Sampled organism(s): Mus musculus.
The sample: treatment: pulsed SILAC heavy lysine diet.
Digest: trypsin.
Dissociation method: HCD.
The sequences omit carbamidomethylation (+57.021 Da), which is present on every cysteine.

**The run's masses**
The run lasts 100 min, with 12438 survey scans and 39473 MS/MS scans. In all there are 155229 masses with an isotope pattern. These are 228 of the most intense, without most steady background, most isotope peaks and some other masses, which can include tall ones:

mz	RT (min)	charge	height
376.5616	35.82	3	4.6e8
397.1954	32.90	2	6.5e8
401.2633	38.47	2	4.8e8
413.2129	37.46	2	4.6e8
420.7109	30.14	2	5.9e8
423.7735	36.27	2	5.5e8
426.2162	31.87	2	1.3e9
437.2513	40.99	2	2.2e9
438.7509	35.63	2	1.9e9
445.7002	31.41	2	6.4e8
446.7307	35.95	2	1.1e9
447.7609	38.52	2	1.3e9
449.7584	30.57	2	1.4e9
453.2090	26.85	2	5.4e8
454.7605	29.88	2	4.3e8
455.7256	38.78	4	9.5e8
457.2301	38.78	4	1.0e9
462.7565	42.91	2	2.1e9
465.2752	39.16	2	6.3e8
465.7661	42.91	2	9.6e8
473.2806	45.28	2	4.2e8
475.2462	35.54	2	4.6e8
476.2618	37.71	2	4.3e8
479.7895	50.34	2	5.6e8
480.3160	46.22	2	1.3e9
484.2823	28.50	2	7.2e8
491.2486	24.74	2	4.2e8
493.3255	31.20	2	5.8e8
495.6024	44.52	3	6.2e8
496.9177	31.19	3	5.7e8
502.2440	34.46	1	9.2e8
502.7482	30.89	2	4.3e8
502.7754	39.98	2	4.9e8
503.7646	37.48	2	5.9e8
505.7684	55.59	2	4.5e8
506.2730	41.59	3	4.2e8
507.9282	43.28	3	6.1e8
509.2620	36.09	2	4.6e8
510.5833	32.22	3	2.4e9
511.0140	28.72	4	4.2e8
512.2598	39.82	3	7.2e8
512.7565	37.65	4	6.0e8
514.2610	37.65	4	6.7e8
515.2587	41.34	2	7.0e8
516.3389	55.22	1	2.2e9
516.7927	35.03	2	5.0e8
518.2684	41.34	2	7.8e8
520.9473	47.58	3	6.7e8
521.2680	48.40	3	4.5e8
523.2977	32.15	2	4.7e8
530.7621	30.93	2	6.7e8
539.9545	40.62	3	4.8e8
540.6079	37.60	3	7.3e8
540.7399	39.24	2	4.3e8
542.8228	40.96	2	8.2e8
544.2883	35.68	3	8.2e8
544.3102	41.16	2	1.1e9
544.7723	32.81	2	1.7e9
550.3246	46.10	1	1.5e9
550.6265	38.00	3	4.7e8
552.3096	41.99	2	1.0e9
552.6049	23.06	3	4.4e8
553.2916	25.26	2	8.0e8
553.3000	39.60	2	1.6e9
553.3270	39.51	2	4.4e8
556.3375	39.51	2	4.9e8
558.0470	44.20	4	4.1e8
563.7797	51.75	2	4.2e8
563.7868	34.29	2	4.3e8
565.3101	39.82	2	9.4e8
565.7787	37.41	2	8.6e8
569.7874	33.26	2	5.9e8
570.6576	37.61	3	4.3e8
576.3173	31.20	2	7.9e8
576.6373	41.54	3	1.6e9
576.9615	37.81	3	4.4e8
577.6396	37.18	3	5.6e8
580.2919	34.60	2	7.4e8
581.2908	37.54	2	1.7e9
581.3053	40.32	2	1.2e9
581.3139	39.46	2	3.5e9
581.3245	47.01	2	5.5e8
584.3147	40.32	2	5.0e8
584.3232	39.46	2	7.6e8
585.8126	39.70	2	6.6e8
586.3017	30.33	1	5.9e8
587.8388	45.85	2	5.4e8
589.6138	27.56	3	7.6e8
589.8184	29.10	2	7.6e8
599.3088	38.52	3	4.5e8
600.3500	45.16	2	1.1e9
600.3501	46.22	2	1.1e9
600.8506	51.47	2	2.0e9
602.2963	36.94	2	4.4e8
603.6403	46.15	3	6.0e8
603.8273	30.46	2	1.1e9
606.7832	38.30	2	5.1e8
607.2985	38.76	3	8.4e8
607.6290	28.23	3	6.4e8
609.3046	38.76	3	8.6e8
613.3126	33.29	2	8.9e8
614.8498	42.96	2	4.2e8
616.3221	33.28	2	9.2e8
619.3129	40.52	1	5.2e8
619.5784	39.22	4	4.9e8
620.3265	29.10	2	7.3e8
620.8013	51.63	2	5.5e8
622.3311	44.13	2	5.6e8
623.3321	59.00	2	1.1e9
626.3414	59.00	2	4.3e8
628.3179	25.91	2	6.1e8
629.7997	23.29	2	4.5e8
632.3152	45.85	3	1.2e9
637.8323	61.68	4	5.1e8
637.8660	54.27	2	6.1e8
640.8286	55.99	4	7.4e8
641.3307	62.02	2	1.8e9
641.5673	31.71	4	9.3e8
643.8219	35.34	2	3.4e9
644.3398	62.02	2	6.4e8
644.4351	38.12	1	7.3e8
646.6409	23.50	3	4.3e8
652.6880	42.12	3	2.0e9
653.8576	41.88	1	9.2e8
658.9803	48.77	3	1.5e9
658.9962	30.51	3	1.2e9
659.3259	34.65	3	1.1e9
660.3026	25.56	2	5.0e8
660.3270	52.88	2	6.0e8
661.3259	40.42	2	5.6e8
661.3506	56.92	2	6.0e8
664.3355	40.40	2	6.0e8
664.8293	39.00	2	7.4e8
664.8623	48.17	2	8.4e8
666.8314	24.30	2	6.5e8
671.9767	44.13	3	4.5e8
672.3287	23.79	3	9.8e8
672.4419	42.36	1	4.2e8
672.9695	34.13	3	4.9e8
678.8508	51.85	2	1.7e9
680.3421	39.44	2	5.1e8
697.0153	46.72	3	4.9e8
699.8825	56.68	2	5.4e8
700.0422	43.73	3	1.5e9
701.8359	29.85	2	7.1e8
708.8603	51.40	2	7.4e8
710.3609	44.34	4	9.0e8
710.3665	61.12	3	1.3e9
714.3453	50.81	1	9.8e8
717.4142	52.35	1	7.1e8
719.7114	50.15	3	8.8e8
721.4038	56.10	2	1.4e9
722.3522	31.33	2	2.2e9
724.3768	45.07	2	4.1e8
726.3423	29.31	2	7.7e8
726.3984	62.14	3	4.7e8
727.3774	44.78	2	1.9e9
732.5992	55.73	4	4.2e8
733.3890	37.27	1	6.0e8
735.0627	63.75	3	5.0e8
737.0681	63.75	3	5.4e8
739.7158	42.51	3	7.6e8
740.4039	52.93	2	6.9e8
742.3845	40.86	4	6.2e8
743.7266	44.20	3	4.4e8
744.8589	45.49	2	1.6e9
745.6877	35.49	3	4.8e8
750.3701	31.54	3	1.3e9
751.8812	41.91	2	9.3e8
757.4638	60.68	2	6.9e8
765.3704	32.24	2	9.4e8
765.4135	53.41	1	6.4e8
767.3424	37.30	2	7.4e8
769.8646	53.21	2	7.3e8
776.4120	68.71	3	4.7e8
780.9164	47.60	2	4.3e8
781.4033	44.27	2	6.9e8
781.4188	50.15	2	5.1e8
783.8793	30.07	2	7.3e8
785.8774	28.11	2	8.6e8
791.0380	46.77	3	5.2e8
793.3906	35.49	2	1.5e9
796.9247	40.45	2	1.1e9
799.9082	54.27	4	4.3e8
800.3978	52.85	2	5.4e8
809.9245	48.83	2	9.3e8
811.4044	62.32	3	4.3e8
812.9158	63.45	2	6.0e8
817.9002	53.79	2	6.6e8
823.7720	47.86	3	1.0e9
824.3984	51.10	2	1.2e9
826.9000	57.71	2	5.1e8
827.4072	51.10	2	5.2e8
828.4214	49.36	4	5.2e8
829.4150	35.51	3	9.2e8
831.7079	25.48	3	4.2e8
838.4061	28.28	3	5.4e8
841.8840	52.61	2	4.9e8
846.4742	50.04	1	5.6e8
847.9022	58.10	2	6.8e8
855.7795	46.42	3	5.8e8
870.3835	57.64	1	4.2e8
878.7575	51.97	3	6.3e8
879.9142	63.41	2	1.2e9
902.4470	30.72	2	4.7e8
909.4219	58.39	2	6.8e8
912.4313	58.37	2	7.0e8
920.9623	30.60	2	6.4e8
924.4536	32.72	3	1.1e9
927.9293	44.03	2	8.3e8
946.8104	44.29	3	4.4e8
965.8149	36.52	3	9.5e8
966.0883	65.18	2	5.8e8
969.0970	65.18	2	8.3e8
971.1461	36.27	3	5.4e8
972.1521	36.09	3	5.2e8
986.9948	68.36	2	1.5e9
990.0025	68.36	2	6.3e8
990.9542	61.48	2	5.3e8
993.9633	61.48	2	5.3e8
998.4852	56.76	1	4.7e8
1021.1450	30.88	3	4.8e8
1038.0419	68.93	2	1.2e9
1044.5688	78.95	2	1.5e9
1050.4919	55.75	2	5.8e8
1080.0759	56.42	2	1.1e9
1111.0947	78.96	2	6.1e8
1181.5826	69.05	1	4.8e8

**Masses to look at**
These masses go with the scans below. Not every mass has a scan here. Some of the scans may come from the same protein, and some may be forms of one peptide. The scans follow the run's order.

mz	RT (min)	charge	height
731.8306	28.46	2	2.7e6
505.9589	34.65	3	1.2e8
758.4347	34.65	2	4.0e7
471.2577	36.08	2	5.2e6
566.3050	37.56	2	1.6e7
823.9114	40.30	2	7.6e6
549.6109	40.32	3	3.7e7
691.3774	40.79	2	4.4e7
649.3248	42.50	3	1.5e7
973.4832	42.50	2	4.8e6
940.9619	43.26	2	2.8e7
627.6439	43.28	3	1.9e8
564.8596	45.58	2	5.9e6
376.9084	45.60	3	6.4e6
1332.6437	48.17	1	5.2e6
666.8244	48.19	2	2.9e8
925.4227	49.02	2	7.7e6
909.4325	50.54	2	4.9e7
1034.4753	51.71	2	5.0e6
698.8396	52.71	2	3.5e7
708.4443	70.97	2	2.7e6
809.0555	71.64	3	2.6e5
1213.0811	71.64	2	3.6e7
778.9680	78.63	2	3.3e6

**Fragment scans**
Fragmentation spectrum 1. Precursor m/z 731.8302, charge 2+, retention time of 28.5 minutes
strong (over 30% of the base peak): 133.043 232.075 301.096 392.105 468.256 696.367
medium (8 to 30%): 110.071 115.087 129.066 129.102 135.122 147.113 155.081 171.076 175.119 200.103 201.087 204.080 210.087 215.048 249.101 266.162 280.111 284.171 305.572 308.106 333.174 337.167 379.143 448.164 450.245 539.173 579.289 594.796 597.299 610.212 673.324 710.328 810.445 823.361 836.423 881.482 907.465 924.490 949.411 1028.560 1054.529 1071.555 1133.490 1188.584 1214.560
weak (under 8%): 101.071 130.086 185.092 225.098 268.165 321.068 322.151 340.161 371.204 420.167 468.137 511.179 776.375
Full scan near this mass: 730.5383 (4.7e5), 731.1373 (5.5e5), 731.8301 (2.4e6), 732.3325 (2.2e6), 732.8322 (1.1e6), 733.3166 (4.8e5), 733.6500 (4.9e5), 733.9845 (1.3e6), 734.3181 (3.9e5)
Possible peptides: {"ACCFAR(+0.98)VEPSHK": "90%"}
Source protein: Sarcoplasmic/endoplasmic reticulum calcium ATPase 1 (Atp2a1, Q8R429)
Labelled peaks:
| m/z | ion |
|---|---|
| 147.11 | y1+ |
| 284.17 | y2+ |
| 371.20 | y3+ |
| 468.26 | y4+ |
| 597.30 | y5+ |
| 696.37 | y6+ |
| 924.49 | y8+ |
| 1071.56 | y9+ |
| 232.08 | b2+ |
| 392.11 | b3+ |
| 539.17 | b4+ |
| 610.21 | b5+ |
| 129.10 | y1-H2O+ |
| 130.09 | y1-NH3+ |
| 266.16 | y2-H2O+ |
| 450.25 | y4-H2O+ |
| 579.29 | y5-H2O+ |
| 836.42 | y7-NH3+ |
| 907.47 | y8-NH3+ |
| 1054.53 | y9-NH3+ |
| 1214.56 | y10-NH3+ |
| 204.08 | a2+ |
| 511.18 | a4+ |
| 185.09 | int(PS) |
| 225.10 | int(SH) |
| 280.11 | int(CF-CO) |
| 308.11 | int(CF) |
| 321.07 | int(CC) |
| 322.15 | int(PSH) |
| 379.14 | int(CFA) |
| 468.14 | int(CCF) |
| 110.07 | imm H |
| 133.04 | imm C(cam) |

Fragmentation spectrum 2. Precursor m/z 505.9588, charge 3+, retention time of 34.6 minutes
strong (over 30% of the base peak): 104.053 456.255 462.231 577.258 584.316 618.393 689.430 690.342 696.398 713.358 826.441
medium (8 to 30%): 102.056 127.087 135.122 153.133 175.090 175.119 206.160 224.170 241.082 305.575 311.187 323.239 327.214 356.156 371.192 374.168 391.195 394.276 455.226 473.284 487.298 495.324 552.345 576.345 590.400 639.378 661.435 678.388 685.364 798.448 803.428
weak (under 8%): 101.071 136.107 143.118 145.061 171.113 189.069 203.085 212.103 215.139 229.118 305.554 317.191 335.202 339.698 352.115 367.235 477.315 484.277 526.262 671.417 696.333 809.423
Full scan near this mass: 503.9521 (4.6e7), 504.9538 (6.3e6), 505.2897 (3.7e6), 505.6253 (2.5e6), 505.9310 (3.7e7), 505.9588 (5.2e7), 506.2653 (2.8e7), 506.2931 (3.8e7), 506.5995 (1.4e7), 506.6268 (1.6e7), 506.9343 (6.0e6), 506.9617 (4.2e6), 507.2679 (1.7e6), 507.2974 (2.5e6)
Possible peptides: {"K(+6.02)AEIGIAMGSGTAVAK(+6.02)": "99%"}
Source protein: Sarcoplasmic/endoplasmic reticulum calcium ATPase 1 (Atp2a1, Q8R429) (or a close relative)
Labelled peaks:
| m/z | ion |
|---|---|
| 153.13 | y1+ |
| 224.17 | y2+ |
| 323.24 | y3+ |
| 394.28 | y4+ |
| 495.32 | y5+ |
| 552.35 | y6+ |
| 639.38 | y7+ |
| 696.40 | y8+ |
| 206.16 | b2+ |
| 335.20 | b3+ |
| 618.39 | b6+ |
| 689.43 | b7+ |
| 135.12 | y1-H2O+ |
| 136.11 | y1-NH3+ |
| 477.32 | y5-H2O+ |
| 311.19 | y7-H2O++ |
| 678.39 | y8-H2O+ |
| 339.70 | y8-H2O++ |
| 809.42 | y9-H2O+ |
| 317.19 | b3-H2O+ |
| 487.30 | b5-H2O+ |
| 671.42 | b7-H2O+ |
| 590.40 | a6+ |
| 661.44 | a7+ |
| 371.19 | int(AEIG) |
| 102.06 | imm E |
| 104.05 | imm M |

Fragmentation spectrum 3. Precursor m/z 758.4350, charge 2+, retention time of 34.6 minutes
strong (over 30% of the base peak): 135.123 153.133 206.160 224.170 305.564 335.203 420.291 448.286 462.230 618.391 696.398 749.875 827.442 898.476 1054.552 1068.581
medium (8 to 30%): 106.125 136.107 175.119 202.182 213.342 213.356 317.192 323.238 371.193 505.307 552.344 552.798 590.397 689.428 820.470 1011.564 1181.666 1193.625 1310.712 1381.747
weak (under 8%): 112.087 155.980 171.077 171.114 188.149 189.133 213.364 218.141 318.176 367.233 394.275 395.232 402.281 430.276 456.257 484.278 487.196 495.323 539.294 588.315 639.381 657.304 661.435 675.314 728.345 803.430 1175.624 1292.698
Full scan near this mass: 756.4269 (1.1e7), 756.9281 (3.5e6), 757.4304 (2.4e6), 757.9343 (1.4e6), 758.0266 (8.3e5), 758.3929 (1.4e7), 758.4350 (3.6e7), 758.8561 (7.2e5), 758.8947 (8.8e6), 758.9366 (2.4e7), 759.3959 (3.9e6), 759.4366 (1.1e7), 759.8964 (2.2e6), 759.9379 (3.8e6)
The same neutral mass as scan 2, at another charge and at about the same time. Recurring here: that scan's y1+, y2+, y3+, y4+, y5+, y6+, y7+ and y8+.
Possible peptides: {"K(+6.02)AEIGIAMGSGTAVAK(+6.02)": "99%"}
Source protein: Sarcoplasmic/endoplasmic reticulum calcium ATPase 1 (Atp2a1, Q8R429) (or a close relative)
Labelled peaks:
| m/z | ion |
|---|---|
| 153.13 | y1+ |
| 224.17 | y2+ |
| 323.24 | y3+ |
| 394.28 | y4+ |
| 495.32 | y5+ |
| 552.34 | y6+ |
| 639.38 | y7+ |
| 696.40 | y8+ |
| 827.44 | y9+ |
| 898.48 | y10+ |
| 1011.56 | y11+ |
| 1068.58 | y12+ |
| 1181.67 | y13+ |
| 1310.71 | y14+ |
| 1381.75 | y15+ |
| 206.16 | b2+ |
| 335.20 | b3+ |
| 448.29 | b4+ |
| 505.31 | b5+ |
| 618.39 | b6+ |
| 689.43 | b7+ |
| 820.47 | b8+ |
| 1193.63 | b13+ |
| 1292.70 | b14+ |
| 135.12 | y1-H2O+ |
| 136.11 | y1-NH3+ |
| 188.15 | b2-H2O+ |
| 189.13 | b2-NH3+ |
| 317.19 | b3-H2O+ |
| 318.18 | b3-NH3+ |
| 430.28 | b4-H2O+ |
| 552.80 | b12-H2O++ |
| 1175.62 | b13-H2O+ |
| 588.32 | b13-H2O++ |
| 420.29 | a4+ |
| 590.40 | a6+ |
| 661.44 | a7+ |
| 171.11 | int(IG) |
| 371.19 | int(AEIG) |

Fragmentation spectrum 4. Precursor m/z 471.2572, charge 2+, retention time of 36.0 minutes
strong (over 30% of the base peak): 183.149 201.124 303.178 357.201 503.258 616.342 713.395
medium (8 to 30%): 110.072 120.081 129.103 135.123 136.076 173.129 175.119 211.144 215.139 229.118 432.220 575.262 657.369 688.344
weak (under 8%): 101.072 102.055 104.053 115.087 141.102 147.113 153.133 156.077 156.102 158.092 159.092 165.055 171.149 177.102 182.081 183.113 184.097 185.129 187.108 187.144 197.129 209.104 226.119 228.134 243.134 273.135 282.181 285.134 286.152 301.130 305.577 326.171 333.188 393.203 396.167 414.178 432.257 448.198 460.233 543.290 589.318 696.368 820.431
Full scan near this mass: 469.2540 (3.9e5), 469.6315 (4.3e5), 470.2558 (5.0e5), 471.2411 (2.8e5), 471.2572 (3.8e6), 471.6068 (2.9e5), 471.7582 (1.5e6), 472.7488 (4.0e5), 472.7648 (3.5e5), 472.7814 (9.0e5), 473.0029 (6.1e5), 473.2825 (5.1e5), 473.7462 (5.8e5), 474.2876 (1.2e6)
Possible peptides: {"DLPLAEQR": "99%"}
Source protein: Sarcoplasmic/endoplasmic reticulum calcium ATPase 1 (Atp2a1, Q8R429)
Labelled peaks:
| m/z | ion |
|---|---|
| 175.12 | y1+ |
| 303.18 | y2+ |
| 432.22 | y3+ |
| 503.26 | y4+ |
| 616.34 | y5+ |
| 713.40 | y6+ |
| 357.20 | y6++ |
| 229.12 | b2+ |
| 326.17 | b3+ |
| 158.09 | y1-NH3+ |
| 286.15 | y2-NH3+ |
| 696.37 | y6-NH3+ |
| 201.12 | a2+ |
| 183.15 | int(LP-CO) |
| 185.13 | int(LA) |
| 211.14 | int(LP) |
| 282.18 | int(PLA) |
| 101.07 | imm Q |
| 102.06 | imm E |

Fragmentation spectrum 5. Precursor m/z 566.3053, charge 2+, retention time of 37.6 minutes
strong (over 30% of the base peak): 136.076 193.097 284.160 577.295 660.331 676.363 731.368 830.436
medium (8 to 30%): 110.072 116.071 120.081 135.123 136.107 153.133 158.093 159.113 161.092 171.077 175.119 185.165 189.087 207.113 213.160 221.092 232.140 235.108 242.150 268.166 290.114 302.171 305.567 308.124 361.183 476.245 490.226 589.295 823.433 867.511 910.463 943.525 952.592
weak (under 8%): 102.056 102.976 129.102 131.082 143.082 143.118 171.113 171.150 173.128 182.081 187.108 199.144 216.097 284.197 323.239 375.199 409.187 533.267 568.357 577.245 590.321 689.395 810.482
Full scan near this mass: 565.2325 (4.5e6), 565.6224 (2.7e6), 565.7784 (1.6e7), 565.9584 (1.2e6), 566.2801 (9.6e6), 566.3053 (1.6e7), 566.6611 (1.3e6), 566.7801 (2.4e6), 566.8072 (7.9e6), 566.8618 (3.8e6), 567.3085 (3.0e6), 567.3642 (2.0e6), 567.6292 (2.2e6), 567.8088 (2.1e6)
Possible peptides: {"STIVAAVEEGR": "99%"}
Source protein: Sarcoplasmic/endoplasmic reticulum calcium ATPase 1 (Atp2a1, Q8R429) (or a close relative)
Labelled peaks:
| m/z | ion |
|---|---|
| 175.12 | y1+ |
| 232.14 | y2+ |
| 361.18 | y3+ |
| 490.23 | y4+ |
| 589.30 | y5+ |
| 660.33 | y6+ |
| 731.37 | y7+ |
| 830.44 | y8+ |
| 943.53 | y9+ |
| 189.09 | b2+ |
| 302.17 | b3+ |
| 158.09 | y1-NH3+ |
| 171.08 | b2-H2O+ |
| 284.16 | b3-H2O+ |
| 161.09 | a2+ |
| 143.08 | int(AA) |
| 143.12 | int(VA-CO) |
| 171.11 | int(VA) |
| 185.17 | int(IV-CO) |
| 213.16 | int(IV) |
| 242.15 | int(VAA) |
| 284.20 | int(IVA) |
| 102.06 | imm E |

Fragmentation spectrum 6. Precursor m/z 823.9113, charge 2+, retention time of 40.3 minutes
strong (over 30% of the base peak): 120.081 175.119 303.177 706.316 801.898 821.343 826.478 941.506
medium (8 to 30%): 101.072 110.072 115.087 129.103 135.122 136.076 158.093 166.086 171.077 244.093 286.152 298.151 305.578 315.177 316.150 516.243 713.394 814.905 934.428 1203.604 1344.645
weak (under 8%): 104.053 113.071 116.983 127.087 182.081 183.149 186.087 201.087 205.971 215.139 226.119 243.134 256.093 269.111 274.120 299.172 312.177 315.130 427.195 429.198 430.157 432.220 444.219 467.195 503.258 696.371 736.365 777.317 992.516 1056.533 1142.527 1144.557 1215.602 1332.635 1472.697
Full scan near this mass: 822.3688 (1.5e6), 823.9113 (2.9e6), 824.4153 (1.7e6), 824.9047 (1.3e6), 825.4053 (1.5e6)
Relative to scan 4, the neutral mass is about 705.31 Da heavier. The peaks in common include scan 4's y1+, y2+, y3+, y4+ and y6+. Shifted by that mass: that scan's b2+ to 934.43 (b8+ here).
Possible peptides: {"TGREFDDLPLAEQR": "99%"}
Source protein: Sarcoplasmic/endoplasmic reticulum calcium ATPase 1 (Atp2a1, Q8R429)
Labelled peaks:
| m/z | ion |
|---|---|
| 175.12 | y1+ |
| 303.18 | y2+ |
| 432.22 | y3+ |
| 503.26 | y4+ |
| 713.39 | y6+ |
| 826.48 | y7+ |
| 941.51 | y8+ |
| 1056.53 | y9+ |
| 1203.60 | y10+ |
| 1332.64 | y11+ |
| 315.18 | b3+ |
| 444.22 | b4+ |
| 706.32 | b6+ |
| 821.34 | b7+ |
| 934.43 | b8+ |
| 516.24 | b9++ |
| 1144.56 | b10+ |
| 1215.60 | b11+ |
| 1344.65 | b12+ |
| 1472.70 | b13+ |
| 158.09 | y1-NH3+ |
| 286.15 | y2-NH3+ |
| 696.37 | y6-NH3+ |
| 736.37 | y12-NH3++ |
| 298.15 | b3-NH3+ |
| 427.20 | b4-NH3+ |
| 814.91 | parent-H2O++ |
| 201.09 | int(AE) |
| 101.07 | imm Q |
| 120.08 | imm F |

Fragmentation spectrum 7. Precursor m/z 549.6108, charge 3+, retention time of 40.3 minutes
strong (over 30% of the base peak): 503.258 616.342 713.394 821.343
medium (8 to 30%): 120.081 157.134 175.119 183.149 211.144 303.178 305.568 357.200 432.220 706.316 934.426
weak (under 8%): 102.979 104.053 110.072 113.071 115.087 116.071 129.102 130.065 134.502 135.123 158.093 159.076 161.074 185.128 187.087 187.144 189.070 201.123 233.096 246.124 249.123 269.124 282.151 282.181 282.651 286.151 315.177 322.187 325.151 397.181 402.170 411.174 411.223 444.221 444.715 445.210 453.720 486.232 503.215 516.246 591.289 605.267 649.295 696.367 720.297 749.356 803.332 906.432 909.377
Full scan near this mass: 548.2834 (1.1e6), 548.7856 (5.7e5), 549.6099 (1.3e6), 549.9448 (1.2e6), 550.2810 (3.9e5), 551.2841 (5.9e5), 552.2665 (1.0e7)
Same neutral mass as scan 6, at another charge and at about the same time. Shared peaks include that scan's b7+, b8+, b9++, y1+, y2+, y3+, y4+ and y6+.
Possible peptides: {"TGREFDDLPLAEQR": "99%"}
Source protein: Sarcoplasmic/endoplasmic reticulum calcium ATPase 1 (Atp2a1, Q8R429)
Labelled peaks:
| m/z | ion |
|---|---|
| 175.12 | y1+ |
| 303.18 | y2+ |
| 432.22 | y3+ |
| 503.26 | y4+ |
| 616.34 | y5+ |
| 713.39 | y6+ |
| 357.20 | y6++ |
| 159.08 | b2+ |
| 315.18 | b3+ |
| 158.09 | b3++ |
| 444.22 | b4+ |
| 591.29 | b5+ |
| 706.32 | b6+ |
| 821.34 | b7+ |
| 411.17 | b7++ |
| 934.43 | b8+ |
| 516.25 | b9++ |
| 286.15 | y2-NH3+ |
| 486.23 | y4-NH3+ |
| 696.37 | y6-NH3+ |
| 803.33 | b7-H2O+ |
| 402.17 | b7-H2O++ |
| 906.43 | a8+ |
| 157.13 | int(LA-CO) |
| 183.15 | int(LP-CO) |
| 185.13 | int(LA) |
| 211.14 | int(LP) |
| 282.18 | int(PLA) |
| 411.22 | int(PLAE) |
| 120.08 | imm F |

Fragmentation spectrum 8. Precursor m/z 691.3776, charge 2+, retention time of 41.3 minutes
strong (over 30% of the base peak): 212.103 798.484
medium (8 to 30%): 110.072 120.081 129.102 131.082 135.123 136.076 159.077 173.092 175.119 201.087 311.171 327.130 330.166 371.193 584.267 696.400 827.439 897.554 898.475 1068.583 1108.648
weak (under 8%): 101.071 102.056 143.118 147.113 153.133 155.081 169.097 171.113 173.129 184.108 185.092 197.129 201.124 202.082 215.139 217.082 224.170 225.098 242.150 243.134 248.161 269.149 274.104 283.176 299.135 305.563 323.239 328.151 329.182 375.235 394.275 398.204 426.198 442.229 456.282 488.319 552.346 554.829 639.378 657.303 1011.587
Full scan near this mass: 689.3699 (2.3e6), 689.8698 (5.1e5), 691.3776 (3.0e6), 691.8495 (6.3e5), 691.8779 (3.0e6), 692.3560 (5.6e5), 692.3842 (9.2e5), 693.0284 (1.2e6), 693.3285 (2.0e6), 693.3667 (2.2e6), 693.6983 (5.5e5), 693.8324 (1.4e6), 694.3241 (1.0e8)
Against scan 2, the neutral mass is about 134.11 Da lighter. Shared peaks include that scan's y1+, y2+, y3+, y4+, y6+, y7+ and y8+. Moved by the same mass: that scan's b3+ to 201.09 (b2+ here).
Possible peptides: {"AEIGIAMGSGTAVAK(+6.02)": "99%"}
Source protein: Sarcoplasmic/endoplasmic reticulum calcium ATPase 1 (Atp2a1, Q8R429) (or a close relative)
Labelled peaks:
| m/z | ion |
|---|---|
| 153.13 | y1+ |
| 224.17 | y2+ |
| 323.24 | y3+ |
| 394.28 | y4+ |
| 552.35 | y6+ |
| 639.38 | y7+ |
| 696.40 | y8+ |
| 827.44 | y9+ |
| 898.48 | y10+ |
| 1068.58 | y12+ |
| 201.09 | b2+ |
| 371.19 | b4+ |
| 135.12 | y1-H2O+ |
| 173.09 | a2+ |
| 202.08 | int(GSG) |
| 242.15 | int(GIA) |
| 329.18 | int(GTAV) |
| 102.06 | imm E |

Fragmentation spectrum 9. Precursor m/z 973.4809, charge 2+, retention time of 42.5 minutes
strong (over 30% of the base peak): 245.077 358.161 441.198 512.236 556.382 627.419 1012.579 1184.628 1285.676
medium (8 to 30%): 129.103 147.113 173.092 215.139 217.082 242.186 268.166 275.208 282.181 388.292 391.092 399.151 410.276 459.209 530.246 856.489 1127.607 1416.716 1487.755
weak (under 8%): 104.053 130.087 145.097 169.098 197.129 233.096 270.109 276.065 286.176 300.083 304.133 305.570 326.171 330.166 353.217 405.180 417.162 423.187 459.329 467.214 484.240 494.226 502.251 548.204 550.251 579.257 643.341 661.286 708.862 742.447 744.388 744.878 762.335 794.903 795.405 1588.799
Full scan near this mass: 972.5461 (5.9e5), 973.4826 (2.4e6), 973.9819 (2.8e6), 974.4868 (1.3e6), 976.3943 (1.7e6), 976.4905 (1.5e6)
Possible peptides: {"DEITAMTGDGVNDAPALKK": "99%"}
Source protein: Sarcoplasmic/endoplasmic reticulum calcium ATPase 1 (Atp2a1, Q8R429) (or a close relative)
Labelled peaks:
| m/z | ion |
|---|---|
| 147.11 | y1+ |
| 275.21 | y2+ |
| 388.29 | y3+ |
| 459.33 | y4+ |
| 556.38 | y5+ |
| 627.42 | y6+ |
| 742.45 | y7+ |
| 856.49 | y8+ |
| 1012.58 | y10+ |
| 1127.61 | y11+ |
| 1184.63 | y12+ |
| 1285.68 | y13+ |
| 643.34 | y13++ |
| 1416.72 | y14+ |
| 708.86 | y14++ |
| 1487.76 | y15+ |
| 744.39 | y15++ |
| 1588.80 | y16+ |
| 794.90 | y16++ |
| 245.08 | b2+ |
| 358.16 | b3+ |
| 459.21 | b4+ |
| 530.25 | b5+ |
| 661.29 | b6+ |
| 762.34 | b7+ |
| 129.10 | y1-H2O+ |
| 130.09 | y1-NH3+ |
| 441.20 | b4-H2O+ |
| 512.24 | b5-H2O+ |
| 217.08 | a2+ |
| 330.17 | a3+ |
| 502.25 | a5+ |
| 145.10 | int(TA-CO) |
| 169.10 | int(AP) |
| 173.09 | int(TA) |
| 197.13 | int(IT-H2O) |
| 215.14 | int(IT) |
| 233.10 | int(MT) |
| 242.19 | int(LK) |
| 268.17 | int(ITA-H2O) |
| 282.18 | int(PAL) |
| 286.18 | int(ITA) |
| 304.13 | int(TAM) |
| 353.22 | int(APAL) |
| 405.18 | int(TAMT) |
| 410.28 | int(PALK) |
| 104.05 | imm M |
| 795.41 | y16++ M+1 |

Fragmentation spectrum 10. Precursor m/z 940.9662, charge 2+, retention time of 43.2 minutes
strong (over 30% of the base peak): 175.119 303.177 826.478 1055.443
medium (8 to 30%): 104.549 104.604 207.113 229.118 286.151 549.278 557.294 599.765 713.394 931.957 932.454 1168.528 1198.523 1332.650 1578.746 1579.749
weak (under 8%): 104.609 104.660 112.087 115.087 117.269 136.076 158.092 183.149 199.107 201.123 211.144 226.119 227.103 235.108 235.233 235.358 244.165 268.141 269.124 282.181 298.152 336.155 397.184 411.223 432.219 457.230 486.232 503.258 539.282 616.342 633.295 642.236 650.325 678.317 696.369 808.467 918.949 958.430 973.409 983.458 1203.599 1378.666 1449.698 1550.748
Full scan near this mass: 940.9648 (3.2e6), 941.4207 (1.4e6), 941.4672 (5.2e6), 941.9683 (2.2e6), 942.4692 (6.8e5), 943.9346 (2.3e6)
Compared with scan 7, the neutral mass is about 234.11 Da heavier. Shared peaks include scan 7's y1+, y2+, y3+, y4+, y5+ and y6+. Moved by the same mass, divided by the ion's charge: that scan's b3+ to 549.28 (b5+ here), b4+ to 678.32 (b6+ here), b7+ to 1055.44 (b9+ here), b8+ to 1168.53 (b10+ here), b9++ to 633.30 (b11++ here).
Possible peptides: {"AYTGREFDDLPLAEQR": "90%"}
Source protein: Sarcoplasmic/endoplasmic reticulum calcium ATPase 1 (Atp2a1, Q8R429)
Labelled peaks:
| m/z | ion |
|---|---|
| 175.12 | y1+ |
| 303.18 | y2+ |
| 432.22 | y3+ |
| 503.26 | y4+ |
| 616.34 | y5+ |
| 713.39 | y6+ |
| 826.48 | y7+ |
| 1203.60 | y10+ |
| 1332.65 | y11+ |
| 235.11 | b2+ |
| 336.16 | b3+ |
| 549.28 | b5+ |
| 678.32 | b6+ |
| 1055.44 | b9+ |
| 1168.53 | b10+ |
| 633.30 | b11++ |
| 1378.67 | b12+ |
| 1449.70 | b13+ |
| 1578.75 | b14+ |
| 158.09 | y1-NH3+ |
| 286.15 | y2-NH3+ |
| 486.23 | y4-NH3+ |
| 696.37 | y6-NH3+ |
| 808.47 | y7-H2O+ |
| 207.11 | a2+ |
| 650.33 | a6+ |
| 1550.75 | a14+ |
| 931.96 | parent-H2O++ |
| 932.45 | parent-NH3++ |
| 183.15 | int(LP-CO) |
| 201.12 | int(DL-CO) |
| 211.14 | int(LP) |
| 229.12 | int(DL) |
| 282.18 | int(PLA) |
| 411.22 | int(PLAE) |
| 539.28 | int(PLAEQ) |
| 112.09 | imm R-NH3 |
| 136.08 | imm Y |
| 1579.75 | b14+ M+1 |

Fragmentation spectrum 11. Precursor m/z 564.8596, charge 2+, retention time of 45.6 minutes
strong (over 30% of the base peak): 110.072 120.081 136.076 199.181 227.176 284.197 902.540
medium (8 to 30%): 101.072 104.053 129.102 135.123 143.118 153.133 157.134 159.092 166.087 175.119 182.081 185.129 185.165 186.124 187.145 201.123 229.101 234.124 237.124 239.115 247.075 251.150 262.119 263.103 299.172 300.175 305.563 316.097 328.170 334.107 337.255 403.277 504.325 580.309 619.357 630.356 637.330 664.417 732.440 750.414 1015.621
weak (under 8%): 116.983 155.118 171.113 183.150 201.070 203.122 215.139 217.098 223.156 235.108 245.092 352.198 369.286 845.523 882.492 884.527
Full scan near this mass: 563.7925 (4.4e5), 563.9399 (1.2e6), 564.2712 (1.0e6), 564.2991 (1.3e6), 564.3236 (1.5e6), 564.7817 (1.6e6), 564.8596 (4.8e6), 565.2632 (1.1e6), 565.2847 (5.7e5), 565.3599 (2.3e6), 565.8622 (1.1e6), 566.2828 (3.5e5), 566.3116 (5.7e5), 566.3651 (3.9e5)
Possible peptides: {"ILGLLDTHLK(+6.02)": "99%"}
Source protein: Elongation factor 1-gamma (Eef1g, Q9D8N0)
Labelled peaks:
| m/z | ion |
|---|---|
| 153.13 | y1+ |
| 403.28 | y3+ |
| 504.33 | y4+ |
| 619.36 | y5+ |
| 732.44 | y6+ |
| 845.52 | y7+ |
| 902.54 | y8+ |
| 1015.62 | y9+ |
| 227.18 | b2+ |
| 284.20 | b3+ |
| 135.12 | y1-H2O+ |
| 884.53 | y8-H2O+ |
| 199.18 | a2+ |
| 352.20 | int(THL) |
| 110.07 | imm H |

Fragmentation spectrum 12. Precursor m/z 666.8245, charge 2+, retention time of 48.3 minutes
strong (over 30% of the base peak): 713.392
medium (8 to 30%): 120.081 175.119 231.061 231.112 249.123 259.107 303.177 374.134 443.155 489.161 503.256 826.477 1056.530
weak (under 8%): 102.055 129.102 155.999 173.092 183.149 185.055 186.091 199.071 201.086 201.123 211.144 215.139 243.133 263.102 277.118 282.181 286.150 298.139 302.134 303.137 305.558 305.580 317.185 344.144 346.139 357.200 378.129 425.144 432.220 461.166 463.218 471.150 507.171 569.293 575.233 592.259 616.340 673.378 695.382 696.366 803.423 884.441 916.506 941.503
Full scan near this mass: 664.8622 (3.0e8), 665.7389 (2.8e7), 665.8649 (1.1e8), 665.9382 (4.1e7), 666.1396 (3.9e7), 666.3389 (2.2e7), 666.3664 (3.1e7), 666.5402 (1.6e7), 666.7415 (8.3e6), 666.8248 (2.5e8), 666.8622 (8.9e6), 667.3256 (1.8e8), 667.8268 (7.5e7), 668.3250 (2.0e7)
Compared with scan 6, the neutral mass is about 314.17 Da lighter. The peaks in common include scan 6's y1+, y2+, y3+, y4+, y6+, y7+, y8+ and y9+. Shifted by that mass: that scan's b7+ to 507.17 (b4+ here).
Possible peptides: {"EFDDLPLAEQR": "99%"}
Source protein: Sarcoplasmic/endoplasmic reticulum calcium ATPase 1 (Atp2a1, Q8R429)
Labelled peaks:
| m/z | ion |
|---|---|
| 175.12 | y1+ |
| 303.18 | y2+ |
| 432.22 | y3+ |
| 503.26 | y4+ |
| 616.34 | y5+ |
| 713.39 | y6+ |
| 357.20 | y6++ |
| 826.48 | y7+ |
| 941.50 | y8+ |
| 1056.53 | y9+ |
| 277.12 | b2+ |
| 507.17 | b4+ |
| 286.15 | y2-NH3+ |
| 695.38 | y6-H2O+ |
| 696.37 | y6-NH3+ |
| 259.11 | b2-H2O+ |
| 374.13 | b3-H2O+ |
| 489.16 | b4-H2O+ |
| 102.06 | a1+ |
| 249.12 | a2+ |
| 173.09 | int(AE-CO) |
| 183.15 | int(LP-CO) |
| 201.09 | int(AE) |
| 211.14 | int(LP) |
| 231.06 | int(DD) |
| 263.10 | int(FD) |
| 282.18 | int(PLA) |
| 344.14 | int(DDL) |
| 378.13 | int(FDD) |
| 120.08 | imm F |

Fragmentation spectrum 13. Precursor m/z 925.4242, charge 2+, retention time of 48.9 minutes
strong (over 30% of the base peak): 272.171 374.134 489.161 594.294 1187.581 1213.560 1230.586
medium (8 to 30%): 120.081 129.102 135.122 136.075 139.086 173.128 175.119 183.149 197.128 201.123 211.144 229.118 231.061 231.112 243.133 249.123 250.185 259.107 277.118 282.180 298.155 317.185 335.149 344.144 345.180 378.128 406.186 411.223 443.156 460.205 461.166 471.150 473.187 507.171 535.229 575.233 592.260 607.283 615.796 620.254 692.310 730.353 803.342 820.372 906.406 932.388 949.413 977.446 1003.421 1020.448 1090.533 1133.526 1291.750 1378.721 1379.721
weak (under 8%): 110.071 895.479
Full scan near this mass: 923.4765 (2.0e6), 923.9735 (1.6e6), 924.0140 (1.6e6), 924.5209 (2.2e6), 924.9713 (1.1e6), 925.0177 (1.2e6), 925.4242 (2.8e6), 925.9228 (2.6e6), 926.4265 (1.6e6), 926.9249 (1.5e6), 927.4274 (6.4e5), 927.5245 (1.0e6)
Compared with scan 12, the neutral mass is about 517.20 Da heavier. The peaks in common include scan 12's b2+, b4+ and y1+. Shifted by that mass: scan 12's y2+ to 820.37 (y6+ here), y3+ to 949.41 (y7+ here), y4+ to 1020.45 (y8+ here), y5+ to 1133.53 (y9+ here), y6+ to 1230.59 (y10+ here).
Possible peptides: {"EFDDLPLAEQR(+0.98)EACR": "90%"}
Source protein: Sarcoplasmic/endoplasmic reticulum calcium ATPase 1 (Atp2a1, Q8R429)
Labelled peaks:
| m/z | ion |
|---|---|
| 175.12 | y1+ |
| 335.15 | y2+ |
| 406.19 | y3+ |
| 535.23 | y4+ |
| 692.31 | y5+ |
| 820.37 | y6+ |
| 949.41 | y7+ |
| 1020.45 | y8+ |
| 1133.53 | y9+ |
| 1230.59 | y10+ |
| 615.80 | y10++ |
| 277.12 | b2+ |
| 507.17 | b4+ |
| 620.25 | b5+ |
| 803.34 | y6-NH3+ |
| 932.39 | y7-NH3+ |
| 1003.42 | y8-NH3+ |
| 1213.56 | y10-NH3+ |
| 607.28 | y10-NH3++ |
| 259.11 | b2-H2O+ |
| 374.13 | b3-H2O+ |
| 489.16 | b4-H2O+ |
| 249.12 | a2+ |
| 592.26 | a5+ |
| 183.15 | int(LP-CO) |
| 201.12 | int(DL-CO) |
| 211.14 | int(LP) |
| 229.12 | int(DL) |
| 231.06 | int(DD) |
| 282.18 | int(PLA) |
| 344.14 | int(DDL) |
| 378.13 | int(FDD) |
| 411.22 | int(PLAE) |
| 120.08 | imm F |

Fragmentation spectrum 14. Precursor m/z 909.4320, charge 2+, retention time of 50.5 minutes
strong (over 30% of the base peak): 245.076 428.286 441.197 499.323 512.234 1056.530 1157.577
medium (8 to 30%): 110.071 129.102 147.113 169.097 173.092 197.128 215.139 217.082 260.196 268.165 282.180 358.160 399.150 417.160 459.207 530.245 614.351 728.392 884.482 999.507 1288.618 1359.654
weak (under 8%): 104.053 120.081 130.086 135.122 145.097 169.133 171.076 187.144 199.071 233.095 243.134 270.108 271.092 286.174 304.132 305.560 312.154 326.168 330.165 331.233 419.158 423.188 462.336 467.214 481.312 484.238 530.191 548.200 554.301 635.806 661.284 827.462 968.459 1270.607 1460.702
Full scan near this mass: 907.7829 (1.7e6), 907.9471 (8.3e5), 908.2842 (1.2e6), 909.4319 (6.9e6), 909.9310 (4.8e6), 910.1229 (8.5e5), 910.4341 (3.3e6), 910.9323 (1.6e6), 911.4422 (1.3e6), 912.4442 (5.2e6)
Against scan 9, this peptide measures about 128.10 Da lighter. Recurring here: that scan's b2+, b3+, b4+, b5+, b6+ and y1+. Shifted by that mass: scan 9's y3+ to 260.20 (y2+ here), y4+ to 331.23 (y3+ here), y5+ to 428.29 (y4+ here), y6+ to 499.32 (y5+ here), y7+ to 614.35 (y6+ here).
Possible peptides: {"DEITAMTGDGVNDAPALK": "99%"}
Source protein: Sarcoplasmic/endoplasmic reticulum calcium ATPase 1 (Atp2a1, Q8R429) (or a close relative)
Labelled peaks:
| m/z | ion |
|---|---|
| 147.11 | y1+ |
| 260.20 | y2+ |
| 331.23 | y3+ |
| 428.29 | y4+ |
| 499.32 | y5+ |
| 614.35 | y6+ |
| 728.39 | y7+ |
| 827.46 | y8+ |
| 884.48 | y9+ |
| 999.51 | y10+ |
| 1056.53 | y11+ |
| 1157.58 | y12+ |
| 1288.62 | y13+ |
| 1359.65 | y14+ |
| 1460.70 | y15+ |
| 245.08 | b2+ |
| 358.16 | b3+ |
| 459.21 | b4+ |
| 530.25 | b5+ |
| 661.28 | b6+ |
| 129.10 | y1-H2O+ |
| 130.09 | y1-NH3+ |
| 1270.61 | y13-H2O+ |
| 635.81 | y13-H2O++ |
| 441.20 | b4-H2O+ |
| 512.23 | b5-H2O+ |
| 217.08 | a2+ |
| 330.17 | a3+ |
| 145.10 | int(TA-CO) |
| 169.10 | int(AP) |
| 173.09 | int(TA) |
| 187.14 | int(IT-CO) |
| 197.13 | int(IT-H2O) |
| 215.14 | int(IT) |
| 233.10 | int(MT) |
| 243.13 | int(EI) |
| 268.17 | int(ITA-H2O) |
| 282.18 | int(PAL) |
| 286.17 | int(ITA) |
| 304.13 | int(TAM) |
| 104.05 | imm M |

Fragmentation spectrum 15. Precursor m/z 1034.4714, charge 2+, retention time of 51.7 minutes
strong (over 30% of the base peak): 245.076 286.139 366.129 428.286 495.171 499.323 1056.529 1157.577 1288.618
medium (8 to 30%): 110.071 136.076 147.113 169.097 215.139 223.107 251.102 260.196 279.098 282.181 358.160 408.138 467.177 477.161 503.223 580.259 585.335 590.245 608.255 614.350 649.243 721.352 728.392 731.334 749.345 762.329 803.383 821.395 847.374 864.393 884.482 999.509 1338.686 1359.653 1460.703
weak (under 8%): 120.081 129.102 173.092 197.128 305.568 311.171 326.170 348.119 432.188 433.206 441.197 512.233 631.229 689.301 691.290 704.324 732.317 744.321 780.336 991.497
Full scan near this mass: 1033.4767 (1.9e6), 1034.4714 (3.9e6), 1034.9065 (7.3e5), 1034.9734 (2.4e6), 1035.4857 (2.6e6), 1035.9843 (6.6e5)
Against scan 14, this peptide measures about 250.08 Da heavier. Shared peaks include that scan's y7+, y9+, y10+, y11+, y12+, y13+, y14+ and y15+. Moved by the same mass: that scan's b5+ to 780.34 (b7+ here).
Possible peptides: {"SYDEITAMTGDGVNDAPALK": "90%"}
Source protein: Sarcoplasmic/endoplasmic reticulum calcium ATPase 1 (Atp2a1, Q8R429)
Labelled peaks:
| m/z | ion |
|---|---|
| 147.11 | y1+ |
| 260.20 | y2+ |
| 428.29 | y4+ |
| 499.32 | y5+ |
| 614.35 | y6+ |
| 728.39 | y7+ |
| 884.48 | y9+ |
| 999.51 | y10+ |
| 1056.53 | y11+ |
| 1157.58 | y12+ |
| 1288.62 | y13+ |
| 1359.65 | y14+ |
| 1460.70 | y15+ |
| 251.10 | b2+ |
| 366.13 | b3+ |
| 495.17 | b4+ |
| 608.26 | b5+ |
| 780.34 | b7+ |
| 129.10 | y1-H2O+ |
| 348.12 | b3-H2O+ |
| 477.16 | b4-H2O+ |
| 590.25 | b5-H2O+ |
| 691.29 | b6-H2O+ |
| 762.33 | b7-H2O+ |
| 223.11 | a2+ |
| 467.18 | a4+ |
| 580.26 | a5+ |
| 169.10 | int(AP) |
| 173.09 | int(TA) |
| 197.13 | int(IT-H2O) |
| 215.14 | int(IT) |
| 245.08 | int(DE) |
| 279.10 | int(YD) |
| 282.18 | int(PAL) |
| 358.16 | int(DEI) |
| 408.14 | int(YDE) |
| 136.08 | imm Y |

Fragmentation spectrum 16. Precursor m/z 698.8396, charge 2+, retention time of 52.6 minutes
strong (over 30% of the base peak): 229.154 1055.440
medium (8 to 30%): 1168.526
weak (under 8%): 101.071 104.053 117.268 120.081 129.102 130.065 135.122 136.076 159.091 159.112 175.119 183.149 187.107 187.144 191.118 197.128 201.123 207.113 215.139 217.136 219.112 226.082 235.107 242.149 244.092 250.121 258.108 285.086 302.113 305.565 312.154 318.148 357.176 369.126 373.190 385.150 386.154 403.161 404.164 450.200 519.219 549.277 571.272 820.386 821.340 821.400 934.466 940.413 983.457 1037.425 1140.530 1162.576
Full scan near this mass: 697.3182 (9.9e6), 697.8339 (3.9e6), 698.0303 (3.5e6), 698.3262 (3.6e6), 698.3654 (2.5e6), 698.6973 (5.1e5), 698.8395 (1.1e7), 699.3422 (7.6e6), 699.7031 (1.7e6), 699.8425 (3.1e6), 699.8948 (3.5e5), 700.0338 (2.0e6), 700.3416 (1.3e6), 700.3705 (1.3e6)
Relative to scan 10, the neutral mass is about 484.25 Da lighter. Shared peaks include scan 10's b2+, b5+, b9+ and b10+.
Possible peptides: {"AYTGREFDDLPL": "60%"}
Source protein: Sarcoplasmic/endoplasmic reticulum calcium ATPase 1 (Atp2a1, Q8R429), if the peptide is right
Labelled peaks:
| m/z | ion |
|---|---|
| 229.15 | y2+ |
| 1162.58 | y10+ |
| 235.11 | b2+ |
| 549.28 | b5+ |
| 940.41 | b8+ |
| 1055.44 | b9+ |
| 1168.53 | b10+ |
| 318.15 | b3-H2O+ |
| 1037.43 | b9-H2O+ |
| 519.22 | b9-H2O++ |
| 207.11 | a2+ |
| 1140.53 | a10+ |
| 120.08 | imm F |
| 136.08 | imm Y |

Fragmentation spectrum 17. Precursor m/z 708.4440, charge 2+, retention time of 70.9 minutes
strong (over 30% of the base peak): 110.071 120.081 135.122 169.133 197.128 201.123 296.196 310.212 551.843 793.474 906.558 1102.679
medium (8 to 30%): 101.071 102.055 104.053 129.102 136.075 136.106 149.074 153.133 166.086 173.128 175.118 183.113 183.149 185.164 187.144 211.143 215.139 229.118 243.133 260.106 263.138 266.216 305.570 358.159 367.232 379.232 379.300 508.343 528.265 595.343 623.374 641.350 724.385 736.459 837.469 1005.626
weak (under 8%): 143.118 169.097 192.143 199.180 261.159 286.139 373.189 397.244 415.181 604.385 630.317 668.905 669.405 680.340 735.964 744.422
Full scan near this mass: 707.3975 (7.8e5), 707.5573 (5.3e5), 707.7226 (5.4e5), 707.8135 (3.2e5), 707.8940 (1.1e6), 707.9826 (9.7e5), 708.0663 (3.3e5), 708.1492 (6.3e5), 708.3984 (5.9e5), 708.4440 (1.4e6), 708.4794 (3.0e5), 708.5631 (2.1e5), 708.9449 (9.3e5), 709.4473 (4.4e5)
Possible peptides: {"ISLPVIGLDELLK(+6.02)": "99%"}
Source protein: Sarcoplasmic/endoplasmic reticulum calcium ATPase 1 (Atp2a1, Q8R429)
Labelled peaks:
| m/z | ion |
|---|---|
| 153.13 | y1+ |
| 266.22 | y2+ |
| 379.30 | y3+ |
| 508.34 | y4+ |
| 623.37 | y5+ |
| 736.46 | y6+ |
| 793.47 | y7+ |
| 397.24 | y7++ |
| 906.56 | y8+ |
| 1005.63 | y9+ |
| 1102.68 | y10+ |
| 551.84 | y10++ |
| 201.12 | b2+ |
| 135.12 | y1-H2O+ |
| 136.11 | y1-NH3+ |
| 183.11 | b2-H2O+ |
| 296.20 | b3-H2O+ |
| 173.13 | a2+ |
| 286.14 | int(GLD) |
| 310.21 | int(LPV) |
| 358.16 | int(LDE) |
| 367.23 | int(PVIG) |
| 415.18 | int(GLDE) |
| 595.34 | int(PVIGLD) |
| 102.06 | imm E |

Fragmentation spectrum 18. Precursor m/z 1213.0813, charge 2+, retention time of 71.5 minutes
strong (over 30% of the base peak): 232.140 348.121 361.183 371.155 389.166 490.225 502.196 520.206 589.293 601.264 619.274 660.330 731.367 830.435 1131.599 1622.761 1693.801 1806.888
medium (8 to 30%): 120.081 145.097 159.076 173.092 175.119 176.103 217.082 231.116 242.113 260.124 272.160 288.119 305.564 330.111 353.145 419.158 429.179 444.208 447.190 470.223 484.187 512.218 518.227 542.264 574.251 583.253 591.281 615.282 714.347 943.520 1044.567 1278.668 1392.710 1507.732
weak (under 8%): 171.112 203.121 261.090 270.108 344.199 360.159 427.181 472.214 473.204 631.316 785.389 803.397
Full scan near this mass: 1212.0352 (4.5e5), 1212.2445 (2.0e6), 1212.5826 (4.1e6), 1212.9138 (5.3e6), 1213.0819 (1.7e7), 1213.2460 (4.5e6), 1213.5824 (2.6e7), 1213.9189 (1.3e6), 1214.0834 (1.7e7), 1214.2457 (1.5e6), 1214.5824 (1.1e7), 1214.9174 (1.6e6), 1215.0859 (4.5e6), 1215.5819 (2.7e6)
Compared with scan 5, this peptide measures about 1293.55 Da heavier. Shared peaks include scan 5's y2+, y3+, y4+, y5+, y6+, y7+, y8+ and y9+.
Possible peptides: {"TASEMVLADDNFSTIVAAVEEGR": "99%"}
Source protein: Sarcoplasmic/endoplasmic reticulum calcium ATPase 1 (Atp2a1, Q8R429) (or a close relative)
Labelled peaks:
| m/z | ion |
|---|---|
| 175.12 | y1+ |
| 232.14 | y2+ |
| 361.18 | y3+ |
| 490.23 | y4+ |
| 589.29 | y5+ |
| 660.33 | y6+ |
| 731.37 | y7+ |
| 830.44 | y8+ |
| 943.52 | y9+ |
| 1044.57 | y10+ |
| 1131.60 | y11+ |
| 1278.67 | y12+ |
| 1392.71 | y13+ |
| 1507.73 | y14+ |
| 1622.76 | y15+ |
| 1693.80 | y16+ |
| 1806.89 | y17+ |
| 173.09 | b2+ |
| 260.12 | b3+ |
| 389.17 | b4+ |
| 520.21 | b5+ |
| 619.27 | b6+ |
| 803.40 | b8+ |
| 472.21 | y4-H2O+ |
| 242.11 | b3-H2O+ |
| 371.16 | b4-H2O+ |
| 502.20 | b5-H2O+ |
| 601.26 | b6-H2O+ |
| 714.35 | b7-H2O+ |
| 785.39 | b8-H2O+ |
| 145.10 | a2+ |
| 591.28 | a6+ |
| 159.08 | int(AS) |
| 171.11 | int(VA) |
| 203.12 | int(MV-CO) |
| 217.08 | int(SE) |
| 231.12 | int(MV) |
| 261.09 | int(EM) |
| 270.11 | int(ASE-H2O) |
| 288.12 | int(ASE) |
| 330.11 | int(SEM-H2O) |
| 344.20 | int(MVL) |
| 348.12 | int(SEM) |
| 360.16 | int(EMV) |
| 419.16 | int(ASEM) |
| 447.19 | int(SEMV) |
| 120.08 | imm F |

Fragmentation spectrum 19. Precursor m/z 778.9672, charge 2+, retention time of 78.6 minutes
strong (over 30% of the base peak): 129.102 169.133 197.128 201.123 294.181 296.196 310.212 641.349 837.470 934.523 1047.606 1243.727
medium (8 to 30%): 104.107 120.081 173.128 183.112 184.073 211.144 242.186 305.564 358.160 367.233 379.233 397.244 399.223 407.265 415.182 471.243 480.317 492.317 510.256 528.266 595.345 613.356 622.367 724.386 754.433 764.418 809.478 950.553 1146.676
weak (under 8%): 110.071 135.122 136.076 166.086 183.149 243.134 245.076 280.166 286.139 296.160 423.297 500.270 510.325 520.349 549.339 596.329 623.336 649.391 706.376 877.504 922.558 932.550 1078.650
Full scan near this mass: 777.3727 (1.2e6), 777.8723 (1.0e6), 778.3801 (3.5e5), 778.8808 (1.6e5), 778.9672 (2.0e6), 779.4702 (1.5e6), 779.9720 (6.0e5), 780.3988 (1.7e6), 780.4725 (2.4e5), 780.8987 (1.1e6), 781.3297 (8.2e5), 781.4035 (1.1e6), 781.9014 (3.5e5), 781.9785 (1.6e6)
Relative to scan 17, this peptide measures about 141.05 Da heavier. The peaks in common include that scan's b2+. Shifted by that mass: scan 17's y1+ to 294.18 (y2+ here), y2+ to 407.27 (y3+ here), y3+ to 520.35 (y4+ here), y4+ to 649.39 (y5+ here), y5+ to 764.42 (y6+ here).
Possible peptides: {"ISLPVIGLDELLKF": "99%"}
Source protein: Sarcoplasmic/endoplasmic reticulum calcium ATPase 1 (Atp2a1, Q8R429)
Labelled peaks:
| m/z | ion |
|---|---|
| 166.09 | y1+ |
| 294.18 | y2+ |
| 407.27 | y3+ |
| 520.35 | y4+ |
| 649.39 | y5+ |
| 764.42 | y6+ |
| 877.50 | y7+ |
| 934.52 | y8+ |
| 1047.61 | y9+ |
| 1146.68 | y10+ |
| 1243.73 | y11+ |
| 622.37 | y11++ |
| 201.12 | b2+ |
| 510.33 | b5+ |
| 613.36 | y11-H2O++ |
| 183.11 | b2-H2O+ |
| 296.20 | b3-H2O+ |
| 492.32 | b5-H2O+ |
| 173.13 | a2+ |
| 286.14 | int(GLD) |
| 310.21 | int(LPV) |
| 358.16 | int(LDE) |
| 367.23 | int(PVIG) |
| 397.24 | int(SLPV) |
| 399.22 | int(IGLD) |
| 415.18 | int(GLDE) |
| 423.30 | int(LPVI) |
| 471.24 | int(LDEL) |
| 480.32 | int(PVIGL) |
| 595.35 | int(PVIGLD) |
| 120.08 | imm F |

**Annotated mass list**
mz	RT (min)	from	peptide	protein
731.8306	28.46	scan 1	ACCFAR(+0.98)VEPSHK	Atp2a1
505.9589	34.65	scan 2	K(+6.02)AEIGIAMGSGTAVAK(+6.02)	Atp2a1 (or a close relative)
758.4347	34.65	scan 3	K(+6.02)AEIGIAMGSGTAVAK(+6.02)	Atp2a1 (or a close relative)
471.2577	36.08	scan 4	DLPLAEQR	Atp2a1
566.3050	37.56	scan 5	STIVAAVEEGR	Atp2a1 (or a close relative)
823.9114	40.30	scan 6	TGREFDDLPLAEQR	Atp2a1
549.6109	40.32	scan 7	TGREFDDLPLAEQR	Atp2a1
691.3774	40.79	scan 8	AEIGIAMGSGTAVAK(+6.02)	Atp2a1 (or a close relative)
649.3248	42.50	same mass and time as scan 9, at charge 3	DEITAMTGDGVNDAPALKK	Atp2a1 (or a close relative)
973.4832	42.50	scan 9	DEITAMTGDGVNDAPALKK	Atp2a1 (or a close relative)
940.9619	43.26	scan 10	AYTGREFDDLPLAEQR	Atp2a1
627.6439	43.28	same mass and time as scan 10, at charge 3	AYTGREFDDLPLAEQR	Atp2a1
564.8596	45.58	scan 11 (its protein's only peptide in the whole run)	ILGLLDTHLK(+6.02)	Eef1g (rests on one peptide)
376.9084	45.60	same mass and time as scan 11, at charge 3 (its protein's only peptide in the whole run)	ILGLLDTHLK(+6.02)	Eef1g (rests on one peptide)
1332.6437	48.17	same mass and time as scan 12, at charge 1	EFDDLPLAEQR	Atp2a1
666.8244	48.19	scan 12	EFDDLPLAEQR	Atp2a1
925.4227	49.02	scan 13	EFDDLPLAEQR(+0.98)EACR	Atp2a1
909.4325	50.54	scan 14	DEITAMTGDGVNDAPALK	Atp2a1 (or a close relative)
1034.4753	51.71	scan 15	SYDEITAMTGDGVNDAPALK	Atp2a1
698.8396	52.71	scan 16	AYTGREFDDLPL (uncertain)	Atp2a1, if the peptide is right
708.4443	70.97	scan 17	ISLPVIGLDELLK(+6.02)	Atp2a1
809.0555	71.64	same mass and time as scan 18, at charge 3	TASEMVLADDNFSTIVAAVEEGR	Atp2a1 (or a close relative)
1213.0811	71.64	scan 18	TASEMVLADDNFSTIVAAVEEGR	Atp2a1 (or a close relative)
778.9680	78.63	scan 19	ISLPVIGLDELLKF	Atp2a1

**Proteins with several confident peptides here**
- Scans 1, 2, 3, 4, 5, 6, 7, 8, 9, 10, 12, 13, 14, 15, 17, 18 and 19: 15 peptides of Sarcoplasmic/endoplasmic reticulum calcium ATPase 1 (Atp2a1, Q8R429). These scans cover residues 652-671, 673-684, 693-751 and 973-986 of its 994 residues. 6 of the peptides could also come from a close relative. Scan 16 may belong here too.